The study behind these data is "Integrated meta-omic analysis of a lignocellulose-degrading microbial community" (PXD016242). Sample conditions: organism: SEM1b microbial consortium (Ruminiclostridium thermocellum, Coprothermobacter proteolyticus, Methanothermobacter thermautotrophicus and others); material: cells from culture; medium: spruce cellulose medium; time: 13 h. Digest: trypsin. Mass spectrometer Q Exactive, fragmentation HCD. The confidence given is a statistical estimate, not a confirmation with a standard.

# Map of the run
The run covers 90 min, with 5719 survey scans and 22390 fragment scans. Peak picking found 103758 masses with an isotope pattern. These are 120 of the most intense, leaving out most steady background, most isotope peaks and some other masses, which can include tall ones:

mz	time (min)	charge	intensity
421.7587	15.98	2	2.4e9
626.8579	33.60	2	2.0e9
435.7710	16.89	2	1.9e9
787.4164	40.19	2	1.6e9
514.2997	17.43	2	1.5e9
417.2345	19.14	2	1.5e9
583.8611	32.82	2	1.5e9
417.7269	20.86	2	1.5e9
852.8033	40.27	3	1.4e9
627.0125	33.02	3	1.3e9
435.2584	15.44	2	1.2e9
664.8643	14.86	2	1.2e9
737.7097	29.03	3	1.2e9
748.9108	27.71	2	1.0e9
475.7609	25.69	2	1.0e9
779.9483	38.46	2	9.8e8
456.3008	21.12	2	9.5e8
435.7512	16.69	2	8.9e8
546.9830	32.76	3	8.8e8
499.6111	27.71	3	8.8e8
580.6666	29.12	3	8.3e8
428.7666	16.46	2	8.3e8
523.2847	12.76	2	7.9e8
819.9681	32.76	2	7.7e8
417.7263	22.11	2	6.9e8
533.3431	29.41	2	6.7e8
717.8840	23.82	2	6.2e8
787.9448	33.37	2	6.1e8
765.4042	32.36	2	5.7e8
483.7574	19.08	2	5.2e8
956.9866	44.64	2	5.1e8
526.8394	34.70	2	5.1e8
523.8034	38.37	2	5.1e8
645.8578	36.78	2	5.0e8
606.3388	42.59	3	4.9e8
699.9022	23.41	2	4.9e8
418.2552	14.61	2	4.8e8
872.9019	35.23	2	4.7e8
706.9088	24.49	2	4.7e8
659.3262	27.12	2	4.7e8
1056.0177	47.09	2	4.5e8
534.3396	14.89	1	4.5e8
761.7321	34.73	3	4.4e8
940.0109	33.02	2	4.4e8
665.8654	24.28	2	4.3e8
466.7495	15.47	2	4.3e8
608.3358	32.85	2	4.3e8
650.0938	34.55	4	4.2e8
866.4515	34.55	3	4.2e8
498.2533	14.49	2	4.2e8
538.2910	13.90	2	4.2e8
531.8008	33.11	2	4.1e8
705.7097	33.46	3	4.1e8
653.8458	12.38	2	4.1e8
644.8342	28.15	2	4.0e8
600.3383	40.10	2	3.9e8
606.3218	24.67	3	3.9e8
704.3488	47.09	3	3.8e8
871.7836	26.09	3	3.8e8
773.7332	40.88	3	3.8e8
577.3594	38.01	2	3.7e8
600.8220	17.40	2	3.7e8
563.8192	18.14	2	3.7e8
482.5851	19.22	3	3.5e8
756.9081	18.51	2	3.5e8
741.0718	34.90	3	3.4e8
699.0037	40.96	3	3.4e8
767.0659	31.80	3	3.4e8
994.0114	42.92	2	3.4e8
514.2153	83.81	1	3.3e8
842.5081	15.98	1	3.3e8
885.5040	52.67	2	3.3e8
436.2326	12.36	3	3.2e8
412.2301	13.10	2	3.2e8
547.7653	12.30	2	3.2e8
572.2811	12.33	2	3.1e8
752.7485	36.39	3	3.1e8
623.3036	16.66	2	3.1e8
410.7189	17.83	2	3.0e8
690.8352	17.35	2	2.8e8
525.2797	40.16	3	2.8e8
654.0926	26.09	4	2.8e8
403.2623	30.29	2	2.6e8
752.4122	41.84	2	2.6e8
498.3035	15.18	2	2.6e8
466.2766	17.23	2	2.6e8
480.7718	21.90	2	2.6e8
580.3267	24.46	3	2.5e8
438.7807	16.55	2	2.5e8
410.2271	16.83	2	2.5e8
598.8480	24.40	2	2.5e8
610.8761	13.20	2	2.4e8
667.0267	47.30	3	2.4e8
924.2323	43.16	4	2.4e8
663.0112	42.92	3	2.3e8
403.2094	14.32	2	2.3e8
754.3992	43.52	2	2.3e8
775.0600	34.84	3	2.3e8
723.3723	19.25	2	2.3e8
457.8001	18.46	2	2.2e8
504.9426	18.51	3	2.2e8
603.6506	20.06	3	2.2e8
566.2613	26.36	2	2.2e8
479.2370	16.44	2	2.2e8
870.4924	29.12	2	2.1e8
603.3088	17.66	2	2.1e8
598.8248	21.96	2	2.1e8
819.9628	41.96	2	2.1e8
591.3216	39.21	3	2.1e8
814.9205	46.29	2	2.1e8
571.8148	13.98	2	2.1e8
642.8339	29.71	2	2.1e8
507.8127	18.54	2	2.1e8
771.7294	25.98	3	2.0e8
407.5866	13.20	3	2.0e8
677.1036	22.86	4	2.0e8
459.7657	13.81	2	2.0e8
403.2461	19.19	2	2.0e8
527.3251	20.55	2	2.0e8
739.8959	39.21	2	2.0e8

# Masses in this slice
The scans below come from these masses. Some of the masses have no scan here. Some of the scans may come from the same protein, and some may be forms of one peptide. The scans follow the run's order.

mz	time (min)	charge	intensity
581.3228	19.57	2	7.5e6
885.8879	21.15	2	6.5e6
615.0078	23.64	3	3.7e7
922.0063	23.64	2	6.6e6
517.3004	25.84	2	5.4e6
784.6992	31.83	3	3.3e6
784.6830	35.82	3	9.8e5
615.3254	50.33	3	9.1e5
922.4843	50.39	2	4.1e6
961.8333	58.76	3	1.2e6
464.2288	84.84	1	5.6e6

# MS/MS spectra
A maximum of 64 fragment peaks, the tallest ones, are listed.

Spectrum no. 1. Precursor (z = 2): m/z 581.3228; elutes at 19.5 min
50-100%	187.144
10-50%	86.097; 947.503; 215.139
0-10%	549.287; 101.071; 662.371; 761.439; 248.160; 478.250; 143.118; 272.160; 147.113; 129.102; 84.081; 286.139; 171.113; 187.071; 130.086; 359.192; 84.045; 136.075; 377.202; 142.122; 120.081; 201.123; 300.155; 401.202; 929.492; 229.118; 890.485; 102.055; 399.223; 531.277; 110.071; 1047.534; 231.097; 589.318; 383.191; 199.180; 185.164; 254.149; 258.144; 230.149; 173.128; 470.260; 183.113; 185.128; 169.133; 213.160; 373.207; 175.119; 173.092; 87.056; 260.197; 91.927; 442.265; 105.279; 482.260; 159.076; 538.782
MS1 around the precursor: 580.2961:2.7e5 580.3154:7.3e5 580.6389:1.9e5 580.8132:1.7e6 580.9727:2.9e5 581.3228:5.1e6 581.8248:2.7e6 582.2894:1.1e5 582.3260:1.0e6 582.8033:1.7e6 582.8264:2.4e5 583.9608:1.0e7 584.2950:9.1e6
Fragment ions:
| m/z | ion |
|---|---|
| 147.113 | y1 +K |
| 248.160 | y2 +T |
| 377.202 | y3 +E |
| 478.250 | y4 +T |
| 549.287 | y5 +A |
| 662.371 | y6 +L |
| 761.439 | y7 +V |
| 890.485 | y8 +E |
| 947.503 | y9 +G |
| 215.139 | b2 +TL |
| 272.160 | b3 +G |
| 401.202 | b4 +E |
| 129.102 | y1-H2O |
| 130.086 | y1-NH3 |
| 230.149 | y2-H2O |
| 359.192 | y3-H2O |
| 531.277 | y5-H2O |
| 929.492 | y9-H2O |
| 254.149 | b3-H2O |
| 383.191 | b4-H2O |
| 482.260 | b5-H2O |
| 187.144 | a2 |
| 373.207 | a4 |
| 143.118 | internal LG-CO |
| 159.076 | internal GE-CO |
| 171.113 | internal LG |
| 173.092 | internal AT |
| 185.128 | internal LA |
| 185.164 | internal VL-CO |
| 187.071 | internal GE |
| 201.123 | internal EV-CO |
| 213.160 | internal VL |
| 229.118 | internal EV |
| 231.097 | internal TE |
| 286.139 | internal GEV |
| 300.155 | internal LGE |
| 399.223 | internal LGEV |
| 84.045 | imm. E-H2O |
| 84.081 | imm. K-NH3 |
| 86.097 | imm. L/I |
| 102.055 | imm. E |
Match: TLGEVLATETK
Chance of being right: 99%
Source protein: Large ribosomal subunit protein uL3 (rpl3, O26110, Methanothermobacter thermautotrophicus)

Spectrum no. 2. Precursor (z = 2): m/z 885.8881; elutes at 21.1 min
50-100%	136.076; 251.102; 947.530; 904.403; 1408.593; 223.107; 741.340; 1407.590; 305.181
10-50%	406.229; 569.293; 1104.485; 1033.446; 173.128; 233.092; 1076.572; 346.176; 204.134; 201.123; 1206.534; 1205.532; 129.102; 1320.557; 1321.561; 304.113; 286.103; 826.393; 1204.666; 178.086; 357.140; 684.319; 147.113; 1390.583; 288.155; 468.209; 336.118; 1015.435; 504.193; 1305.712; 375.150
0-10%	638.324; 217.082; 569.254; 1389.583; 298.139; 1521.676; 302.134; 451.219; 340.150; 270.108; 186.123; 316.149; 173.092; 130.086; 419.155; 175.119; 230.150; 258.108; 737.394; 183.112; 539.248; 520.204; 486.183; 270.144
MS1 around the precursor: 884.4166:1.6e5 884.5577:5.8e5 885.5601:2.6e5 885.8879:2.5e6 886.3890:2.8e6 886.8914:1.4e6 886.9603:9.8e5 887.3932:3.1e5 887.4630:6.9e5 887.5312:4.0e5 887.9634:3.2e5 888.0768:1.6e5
Fragment ions:
| m/z | ion |
|---|---|
| 147.113 | y1 +K |
| 204.134 | y2 +G |
| 305.181 | y3 +T |
| 406.229 | y4 +T |
| 569.293 | y5 +Y |
| 684.319 | y6 +D |
| 741.340 | y7 +G |
| 904.403 | y8 +Y |
| 1033.446 | y9 +E |
| 1104.485 | y10 +A |
| 1205.532 | y11 +T |
| 1320.557 | y12 +D |
| 1407.590 | y13 +S |
| 251.102 | b2 +YS |
| 451.219 | b4 +IS |
| 129.102 | y1-H2O |
| 130.086 | y1-NH3 |
| 186.123 | y2-H2O |
| 288.155 | y3-NH3 |
| 1015.435 | y9-H2O |
| 1389.583 | y13-H2O |
| 233.092 | b2-H2O |
| 346.176 | b3-H2O |
| 223.107 | a2 |
| 173.092 | internal TA |
| 173.128 | internal SI-CO |
| 183.112 | internal SI-H2O |
| 201.123 | internal SI |
| 217.082 | internal DT |
| 286.103 | internal SDT-H2O |
| 298.139 | internal ISD-H2O |
| 302.134 | internal TAE |
| 304.113 | internal SDT |
| 316.149 | internal ISD |
| 336.118 | internal YGD |
| 375.150 | internal SDTA |
| 136.076 | imm. Y |
| 1206.534 | y11 iso1 |
| 1321.561 | y12 iso1 |
| 1390.583 | y13-H2O iso1 |
| 1408.593 | y13 iso1 |
Match: YSISDTAEYGDYTTGK
Chance of being right: 75%

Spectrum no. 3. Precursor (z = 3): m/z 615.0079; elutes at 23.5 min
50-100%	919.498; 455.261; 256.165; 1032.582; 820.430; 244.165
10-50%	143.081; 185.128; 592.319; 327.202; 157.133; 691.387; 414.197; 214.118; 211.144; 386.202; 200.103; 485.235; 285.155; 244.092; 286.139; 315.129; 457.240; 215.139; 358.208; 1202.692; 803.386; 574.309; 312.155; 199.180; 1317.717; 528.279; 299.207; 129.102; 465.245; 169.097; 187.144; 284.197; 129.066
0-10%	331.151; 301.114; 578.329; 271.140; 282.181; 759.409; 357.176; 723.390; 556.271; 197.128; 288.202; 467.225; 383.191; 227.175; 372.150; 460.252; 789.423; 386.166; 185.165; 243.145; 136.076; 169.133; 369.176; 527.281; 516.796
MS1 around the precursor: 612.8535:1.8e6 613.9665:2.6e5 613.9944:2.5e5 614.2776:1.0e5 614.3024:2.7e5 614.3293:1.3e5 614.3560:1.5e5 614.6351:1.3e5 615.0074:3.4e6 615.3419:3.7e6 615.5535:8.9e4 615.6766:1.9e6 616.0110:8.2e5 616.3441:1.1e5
Fragment ions:
| m/z | ion |
|---|---|
| 244.165 | y2 +PK |
| 358.208 | y3 +N |
| 592.319 | y5 +HP |
| 691.387 | y6 +V |
| 820.430 | y7 +E |
| 919.498 | y8 +V |
| 460.252 | y8++ |
| 1032.582 | y9 +I |
| 516.796 | y9++ |
| 1202.692 | y11 +GL |
| 1317.717 | y12 +D |
| 723.390 | y14++ +GA |
| 143.081 | b2 +AA |
| 256.165 | b3 +I |
| 327.202 | b4 +A |
| 455.261 | b6 +AG |
| 129.102 | y1-H2O |
| 299.207 | a4 |
| 129.066 | internal AG |
| 157.133 | internal AI-CO |
| 185.128 | internal AI |
| 199.180 | internal LI-CO |
| 200.103 | internal AAG |
| 227.175 | internal LI |
| 244.092 | internal GAD |
| 271.140 | internal AAGA |
| 284.197 | internal GLI |
| 286.139 | internal DGL |
| 301.114 | internal GADG |
| 315.129 | internal AGAD |
| 357.176 | internal ADGL |
| 465.245 | internal VEVH |
Match: AAIAAGADGLIVEVHPNPK
Chance of being right: 99%
Source protein: Phospho-2-dehydro-3-deoxyheptonate aldolase (Cthe_1795, A3DGD7, Acetivibrio thermocellus)

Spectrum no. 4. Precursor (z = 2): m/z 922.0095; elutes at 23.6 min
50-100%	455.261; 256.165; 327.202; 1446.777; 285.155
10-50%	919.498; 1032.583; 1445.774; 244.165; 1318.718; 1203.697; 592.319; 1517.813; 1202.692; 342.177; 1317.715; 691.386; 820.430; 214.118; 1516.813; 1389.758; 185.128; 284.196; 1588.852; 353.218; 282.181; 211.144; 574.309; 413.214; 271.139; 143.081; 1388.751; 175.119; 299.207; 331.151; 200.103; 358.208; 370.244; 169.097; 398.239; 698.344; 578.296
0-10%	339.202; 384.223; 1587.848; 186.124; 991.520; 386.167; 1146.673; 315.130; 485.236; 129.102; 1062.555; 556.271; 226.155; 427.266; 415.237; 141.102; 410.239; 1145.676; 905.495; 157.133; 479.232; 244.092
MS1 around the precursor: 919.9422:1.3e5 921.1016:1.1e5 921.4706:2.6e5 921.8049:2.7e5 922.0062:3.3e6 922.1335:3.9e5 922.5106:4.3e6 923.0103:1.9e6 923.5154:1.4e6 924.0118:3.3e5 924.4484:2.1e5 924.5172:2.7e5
The same neutral mass as scan 3, in a different charge state and at about the same time. Recurring here: scan 3's y3, y5, y6, y7, y8, y9, y11 and y12.
Fragment ions:
| m/z | ion |
|---|---|
| 244.165 | y2 +PK |
| 358.208 | y3 +N |
| 592.319 | y5 +HP |
| 691.386 | y6 +V |
| 820.430 | y7 +E |
| 919.498 | y8 +V |
| 1032.583 | y9 +I |
| 1145.676 | y10 +L |
| 1202.692 | y11 +G |
| 1317.715 | y12 +D |
| 1445.774 | y14 +GA |
| 1516.813 | y15 +A |
| 1587.848 | y16 +A |
| 143.081 | b2 +AA |
| 256.165 | b3 +I |
| 327.202 | b4 +A |
| 398.239 | b5 +A |
| 455.261 | b6 +G |
| 698.344 | b9 +ADG |
| 1388.751 | b15 |
| 129.102 | y1-H2O |
| 226.155 | y2-H2O |
| 299.207 | a4 |
| 370.244 | a5 |
| 427.266 | a6 |
| 157.133 | internal AI-CO |
| 185.128 | internal AI |
| 200.103 | internal AAG |
| 244.092 | internal GAD |
| 271.139 | internal AAGA |
| 284.196 | internal GLI |
| 315.130 | internal AGAD |
| 1146.673 | y10 iso1 |
| 1203.697 | y11 iso1 |
| 1318.718 | y12 iso1 |
| 1389.758 | b15 iso1 |
| 1446.777 | y14 iso1 |
| 1517.813 | y15 iso1 |
Match: AAIAAGADGLIVEVHPNPK
Chance of being right: 99%
Source protein: Phospho-2-dehydro-3-deoxyheptonate aldolase (Cthe_1795, A3DGD7, Acetivibrio thermocellus)

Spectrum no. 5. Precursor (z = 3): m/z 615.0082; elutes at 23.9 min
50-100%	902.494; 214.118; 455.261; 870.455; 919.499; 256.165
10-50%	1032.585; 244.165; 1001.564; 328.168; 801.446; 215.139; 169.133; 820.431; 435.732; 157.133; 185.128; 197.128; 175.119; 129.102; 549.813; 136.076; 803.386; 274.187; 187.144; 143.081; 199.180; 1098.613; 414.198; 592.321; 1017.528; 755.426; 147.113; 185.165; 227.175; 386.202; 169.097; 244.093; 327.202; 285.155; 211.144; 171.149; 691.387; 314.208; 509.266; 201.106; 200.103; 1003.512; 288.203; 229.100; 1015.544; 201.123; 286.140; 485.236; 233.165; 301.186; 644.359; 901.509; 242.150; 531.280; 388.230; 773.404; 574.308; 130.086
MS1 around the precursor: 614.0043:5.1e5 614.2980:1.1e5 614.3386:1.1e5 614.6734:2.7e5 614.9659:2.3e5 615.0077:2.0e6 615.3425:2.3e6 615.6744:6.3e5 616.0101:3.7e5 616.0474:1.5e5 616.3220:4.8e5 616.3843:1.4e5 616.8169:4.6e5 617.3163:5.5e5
Same precursor as scan 3 and at about the same time. Recurring here: that scan's b4, b6, y2, y5, y6, y7, y8 and y9.
Fragment ions:
| m/z | ion |
|---|---|
| 147.113 | y1 +K |
| 244.165 | y2 +P |
| 592.321 | y5 +HPN |
| 691.387 | y6 +V |
| 820.431 | y7 +E |
| 919.499 | y8 +V |
| 1032.585 | y9 +I |
| 143.081 | b2 +AA |
| 256.165 | b3 +I |
| 327.202 | b4 +A |
| 455.261 | b6 +AG |
| 129.102 | y1-H2O |
| 130.086 | y1-NH3 |
| 200.103 | internal AAG |
| 244.093 | internal GAD |
| 286.140 | internal DGL |
Match: AAIAAGADGLIVEVHPNPK
Chance of being right: 99%
Source protein: Phospho-2-dehydro-3-deoxyheptonate aldolase (Cthe_1795, A3DGD7, Acetivibrio thermocellus)

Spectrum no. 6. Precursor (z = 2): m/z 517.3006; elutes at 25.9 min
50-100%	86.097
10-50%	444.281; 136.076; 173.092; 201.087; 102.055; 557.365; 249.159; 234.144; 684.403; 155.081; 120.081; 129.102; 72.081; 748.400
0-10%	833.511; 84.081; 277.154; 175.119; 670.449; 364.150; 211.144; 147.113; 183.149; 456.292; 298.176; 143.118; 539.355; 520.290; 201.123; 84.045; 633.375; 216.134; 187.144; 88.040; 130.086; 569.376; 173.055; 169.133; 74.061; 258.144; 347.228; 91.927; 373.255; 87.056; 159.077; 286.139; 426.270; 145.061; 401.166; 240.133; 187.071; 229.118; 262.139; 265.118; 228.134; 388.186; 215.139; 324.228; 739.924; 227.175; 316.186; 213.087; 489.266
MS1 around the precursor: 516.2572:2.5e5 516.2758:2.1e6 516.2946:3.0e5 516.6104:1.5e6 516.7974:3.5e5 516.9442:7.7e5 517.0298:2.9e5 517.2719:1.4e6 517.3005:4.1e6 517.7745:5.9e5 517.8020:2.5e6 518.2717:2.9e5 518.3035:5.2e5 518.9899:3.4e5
Fragment ions:
| m/z | ion |
|---|---|
| 147.113 | y1 +K |
| 234.144 | y2 +S |
| 347.228 | y3 +L |
| 444.281 | y4 +P |
| 557.365 | y5 +L |
| 670.449 | y6 +I |
| 833.511 | y7 +Y |
| 201.087 | b2 +AQ(+0.98) |
| 364.150 | b3 +Y |
| 129.102 | y1-H2O |
| 130.086 | y1-NH3 |
| 216.134 | y2-H2O |
| 426.270 | y4-H2O |
| 539.355 | y5-H2O |
| 173.092 | a2 |
| 183.149 | internal LP-CO |
| 201.123 | internal LS |
| 211.144 | internal LP |
| 227.175 | internal IL |
| 249.159 | internal YI-CO |
| 277.154 | internal YI |
| 298.176 | internal PLS |
| 324.228 | internal ILP |
| 84.081 | imm. K-NH3 |
| 86.097 | imm. L/I |
| 136.076 | imm. Y |
Match: AQ(+0.98)YILPLSK
Chance of being right: 99%
Source protein: Phospho-2-dehydro-3-deoxyheptonate aldolase (Cthe_1795, A3DGD7, Acetivibrio thermocellus)

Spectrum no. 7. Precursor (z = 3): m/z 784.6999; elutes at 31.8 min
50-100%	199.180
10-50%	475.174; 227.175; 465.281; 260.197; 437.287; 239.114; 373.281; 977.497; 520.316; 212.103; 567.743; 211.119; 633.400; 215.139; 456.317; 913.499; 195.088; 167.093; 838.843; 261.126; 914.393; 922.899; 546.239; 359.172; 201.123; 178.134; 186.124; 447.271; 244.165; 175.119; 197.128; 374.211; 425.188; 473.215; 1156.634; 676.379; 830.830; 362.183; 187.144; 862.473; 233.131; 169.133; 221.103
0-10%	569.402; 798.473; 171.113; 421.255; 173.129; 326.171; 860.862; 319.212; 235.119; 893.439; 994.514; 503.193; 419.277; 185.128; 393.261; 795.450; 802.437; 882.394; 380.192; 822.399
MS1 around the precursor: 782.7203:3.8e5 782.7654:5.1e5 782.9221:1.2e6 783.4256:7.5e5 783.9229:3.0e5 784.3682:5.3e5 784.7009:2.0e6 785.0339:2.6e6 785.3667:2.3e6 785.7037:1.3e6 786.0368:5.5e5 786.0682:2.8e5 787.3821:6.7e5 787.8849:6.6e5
Fragment ions:
| m/z | ion |
|---|---|
| 260.197 | y2 +IK |
| 373.281 | y3 +L |
| 187.144 | y3++ |
| 520.316 | y4 +M(+15.99) |
| 633.400 | y5 +I |
| 862.473 | y7 +ND |
| 227.175 | b2 +II |
| 465.281 | b4 +TH |
| 676.379 | b6 +PN |
| 994.514 | b9 +FNG |
| 456.317 | y4-CH4SO |
| 569.402 | y5-CH4SO |
| 798.473 | y7-CH4SO |
| 447.271 | b4-H2O |
| 199.180 | a2 |
| 437.287 | a4 |
| 359.172 | internal PNF |
| 374.211 | internal IM(+15.99)L |
| 473.215 | internal PNFN |
Match: IITHPNFNGNTLDNDIM(+15.99)LIK, carrying an iron(III) ion in place of three protons (+52.911 Da) at an undetermined site
Chance of being right: 40%
Source protein: Trypsin (P00761, Sus scrofa), a common contaminant, if the peptide is right

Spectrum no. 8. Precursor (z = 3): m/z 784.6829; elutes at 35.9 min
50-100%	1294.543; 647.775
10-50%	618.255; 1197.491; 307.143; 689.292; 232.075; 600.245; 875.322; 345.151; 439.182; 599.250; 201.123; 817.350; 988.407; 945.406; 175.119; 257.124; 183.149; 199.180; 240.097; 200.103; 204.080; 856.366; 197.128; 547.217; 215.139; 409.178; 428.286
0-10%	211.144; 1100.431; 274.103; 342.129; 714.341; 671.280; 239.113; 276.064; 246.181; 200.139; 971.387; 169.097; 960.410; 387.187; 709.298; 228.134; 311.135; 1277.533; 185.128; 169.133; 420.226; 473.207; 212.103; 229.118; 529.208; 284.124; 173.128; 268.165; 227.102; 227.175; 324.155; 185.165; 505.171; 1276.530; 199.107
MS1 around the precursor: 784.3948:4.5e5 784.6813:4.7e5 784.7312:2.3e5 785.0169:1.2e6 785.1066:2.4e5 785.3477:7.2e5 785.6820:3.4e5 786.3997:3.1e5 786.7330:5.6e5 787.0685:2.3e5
Fragment ions:
| m/z | ion |
|---|---|
| 307.143 | y2 +C(+57.02)K |
| 420.226 | y3 +L |
| 709.298 | y5 +C(+57.02)E |
| 856.366 | y6 +F |
| 971.387 | y7 +D |
| 1100.431 | y8 +E |
| 1197.491 | y9 +P |
| 599.250 | y9++ |
| 1294.543 | y10 +P |
| 647.775 | y10++ |
| 232.075 | b2 +C(+57.02)A |
| 547.217 | b5 +LSD |
| 618.255 | b6 +A |
| 689.292 | b7 +A |
| 817.350 | b8 +Q |
| 945.406 | b9 +Q |
| 1276.530 | y10-H2O |
| 529.208 | b5-H2O |
| 600.245 | b6-H2O |
| 671.280 | b7-H2O |
| 204.080 | a2 |
| 173.128 | internal LS-CO |
| 183.149 | internal LP-CO |
| 185.128 | internal AL |
| 199.107 | internal PE-CO |
| 200.103 | internal AQ |
| 201.123 | internal LS |
| 211.144 | internal LP |
| 227.102 | internal PE |
| 257.124 | internal QQ |
| 274.103 | internal SDA |
| 324.155 | internal PPE |
| 342.129 | internal PED |
| 387.187 | internal ALSD |
| 439.182 | internal PPED |
| 1277.533 | y10-H2O iso1 |
Match: C(+57.02)ALSDAAQQLPPEDFC(+57.02)ELC(+57.02)K
Chance of being right: 99%
Source protein: Phospho-2-dehydro-3-deoxyheptonate aldolase (Cthe_1795, A3DGD7, Acetivibrio thermocellus)

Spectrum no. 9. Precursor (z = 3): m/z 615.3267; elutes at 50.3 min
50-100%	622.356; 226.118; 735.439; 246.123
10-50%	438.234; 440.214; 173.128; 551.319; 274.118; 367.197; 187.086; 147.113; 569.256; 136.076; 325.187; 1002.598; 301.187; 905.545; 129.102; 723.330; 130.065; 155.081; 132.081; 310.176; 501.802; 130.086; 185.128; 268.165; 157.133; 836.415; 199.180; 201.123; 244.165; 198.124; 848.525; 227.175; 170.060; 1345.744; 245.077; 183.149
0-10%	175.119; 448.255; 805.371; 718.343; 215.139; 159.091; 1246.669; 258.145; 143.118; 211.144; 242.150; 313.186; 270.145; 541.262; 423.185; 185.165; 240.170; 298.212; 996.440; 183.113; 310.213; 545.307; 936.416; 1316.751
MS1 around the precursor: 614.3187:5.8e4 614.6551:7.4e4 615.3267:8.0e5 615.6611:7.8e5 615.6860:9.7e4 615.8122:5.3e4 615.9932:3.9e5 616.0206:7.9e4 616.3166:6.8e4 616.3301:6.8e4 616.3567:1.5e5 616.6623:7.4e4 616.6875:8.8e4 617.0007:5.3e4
Fragment ions:
| m/z | ion |
|---|---|
| 147.113 | y1 +K |
| 310.176 | y2 +Y |
| 367.197 | y3 +G |
| 438.234 | y4 +A |
| 551.319 | y5 +L |
| 622.356 | y6 +A |
| 735.439 | y7 +L |
| 848.525 | y8 +L |
| 905.545 | y9 +G |
| 1002.598 | y10 +P |
| 501.802 | y10++ |
| 1246.669 | y12 +DE |
| 1345.744 | y13 +V |
| 274.118 | b2 +SW |
| 996.440 | b9 |
| 129.102 | y1-H2O |
| 130.086 | y1-NH3 |
| 246.123 | a2 |
| 155.081 | internal PG |
| 157.133 | internal LA-CO |
| 185.128 | internal LA |
| 198.124 | internal PQ-CO |
| 199.180 | internal LL-CO |
| 226.118 | internal PQ |
| 227.175 | internal LL |
| 242.150 | internal LAG |
| 245.077 | internal DE |
| 268.165 | internal PGL |
| 298.212 | internal LLA |
| 313.186 | internal ALAG |
| 325.187 | internal PQV |
| 440.214 | internal PQVD |
| 569.256 | internal PQVDE |
| 136.076 | imm. Y |
| 159.091 | imm. W |
Match: SWPQVDEPGLLALAGYK
Chance of being right: 99%
Source protein: Large ribosomal subunit protein uL3 (rpl3, O26110, Methanothermobacter thermautotrophicus)

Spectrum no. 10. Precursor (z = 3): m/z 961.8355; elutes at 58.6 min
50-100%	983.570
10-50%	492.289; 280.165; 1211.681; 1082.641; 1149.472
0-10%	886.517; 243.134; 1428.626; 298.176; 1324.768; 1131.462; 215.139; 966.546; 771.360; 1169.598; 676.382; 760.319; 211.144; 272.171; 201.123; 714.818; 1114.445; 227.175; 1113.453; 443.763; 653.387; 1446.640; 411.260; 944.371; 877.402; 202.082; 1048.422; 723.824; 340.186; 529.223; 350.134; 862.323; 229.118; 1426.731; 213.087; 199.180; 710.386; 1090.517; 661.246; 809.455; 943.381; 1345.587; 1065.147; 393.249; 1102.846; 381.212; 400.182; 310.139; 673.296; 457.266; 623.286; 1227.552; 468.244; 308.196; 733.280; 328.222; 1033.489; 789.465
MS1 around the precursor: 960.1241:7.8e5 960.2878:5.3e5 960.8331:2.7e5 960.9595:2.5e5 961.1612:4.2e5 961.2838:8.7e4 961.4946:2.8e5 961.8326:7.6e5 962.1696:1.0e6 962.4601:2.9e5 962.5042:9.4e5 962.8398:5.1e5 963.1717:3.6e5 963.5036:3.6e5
Fragment ions:
| m/z | ion |
|---|---|
| 676.382 | y6 |
| 789.465 | y7 +L |
| 886.517 | y8 +P |
| 443.763 | y8++ |
| 983.570 | y9 +P |
| 492.289 | y9++ |
| 1082.641 | y10 +V |
| 1211.681 | y11 +E |
| 1324.768 | y12 +L |
| 202.082 | b2 +NS |
| 400.182 | b4 +PT |
| 529.223 | b5 +E |
| 733.280 | b7 +GM(+15.99) |
| 862.323 | b8 +E |
| 1048.422 | b10 +VS |
| 1149.472 | b11 +T |
| 1345.587 | b13 +PV |
| 1446.640 | b14 +T |
| 966.546 | y9-NH3 |
| 943.381 | b9-H2O |
| 944.371 | b9-NH3 |
| 1131.462 | b11-H2O |
| 1428.626 | b14-H2O |
| 199.180 | internal IL-CO |
| 201.123 | internal VT |
| 211.144 | internal PL |
| 215.139 | internal TI |
| 227.175 | internal IL |
| 229.118 | internal EV |
| 243.134 | internal LE |
| 280.165 | internal TPV-H2O |
| 298.176 | internal TPV |
| 308.196 | internal PPL |
| 328.222 | internal TIL |
| 411.260 | internal PVTI |
| 457.266 | internal TILE |
| 653.387 | internal PVTILE |
| 661.246 | internal PTEGM(+15.99)E |
Match: NSPTEGM(+15.99)EVSTPVTILEVPPLTVMAVR
Chance of being right: 99%
Source protein: Large ribosomal subunit protein uL3 (rpl3, O26110, Methanothermobacter thermautotrophicus)

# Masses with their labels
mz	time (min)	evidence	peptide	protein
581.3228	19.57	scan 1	TLGEVLATETK	rpl3
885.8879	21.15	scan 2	YSISDTAEYGDYTTGK (uncertain)	-
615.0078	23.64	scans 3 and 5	AAIAAGADGLIVEVHPNPK	Phospho-2-dehydro-3-deoxyheptonate aldolase (A3DGD7)
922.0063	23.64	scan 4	AAIAAGADGLIVEVHPNPK	Phospho-2-dehydro-3-deoxyheptonate aldolase (A3DGD7)
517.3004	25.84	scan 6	AQ(+0.98)YILPLSK	Phospho-2-dehydro-3-deoxyheptonate aldolase (A3DGD7)
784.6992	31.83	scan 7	IITHPNFNGNTLDNDIM(+15.99)LIK and an iron(III) ion in place of three protons (+52.911 Da), position not fixed by the fragments (only a guess)	Trypsin (P00761) of Sus scrofa, a contaminant, if the peptide is right
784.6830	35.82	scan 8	C(+57.02)ALSDAAQQLPPEDFC(+57.02)ELC(+57.02)K	Phospho-2-dehydro-3-deoxyheptonate aldolase (A3DGD7)
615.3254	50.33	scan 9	SWPQVDEPGLLALAGYK	rpl3
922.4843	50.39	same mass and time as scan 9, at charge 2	SWPQVDEPGLLALAGYK	rpl3
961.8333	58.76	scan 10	NSPTEGM(+15.99)EVSTPVTILEVPPLTVMAVR	rpl3
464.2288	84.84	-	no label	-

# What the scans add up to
- Scans 1, 9 and 10: 3 peptides of Large ribosomal subunit protein uL3 (rpl3, O26110, Methanothermobacter thermautotrophicus). These scans cover residues 29-45, 59-85 and 96-106 of its 337 residues.
- Scans 3, 4, 5, 6 and 8: 3 peptides of Phospho-2-dehydro-3-deoxyheptonate aldolase (Cthe_1795, A3DGD7, Acetivibrio thermocellus). These scans cover residues 277-324 of its 341 residues.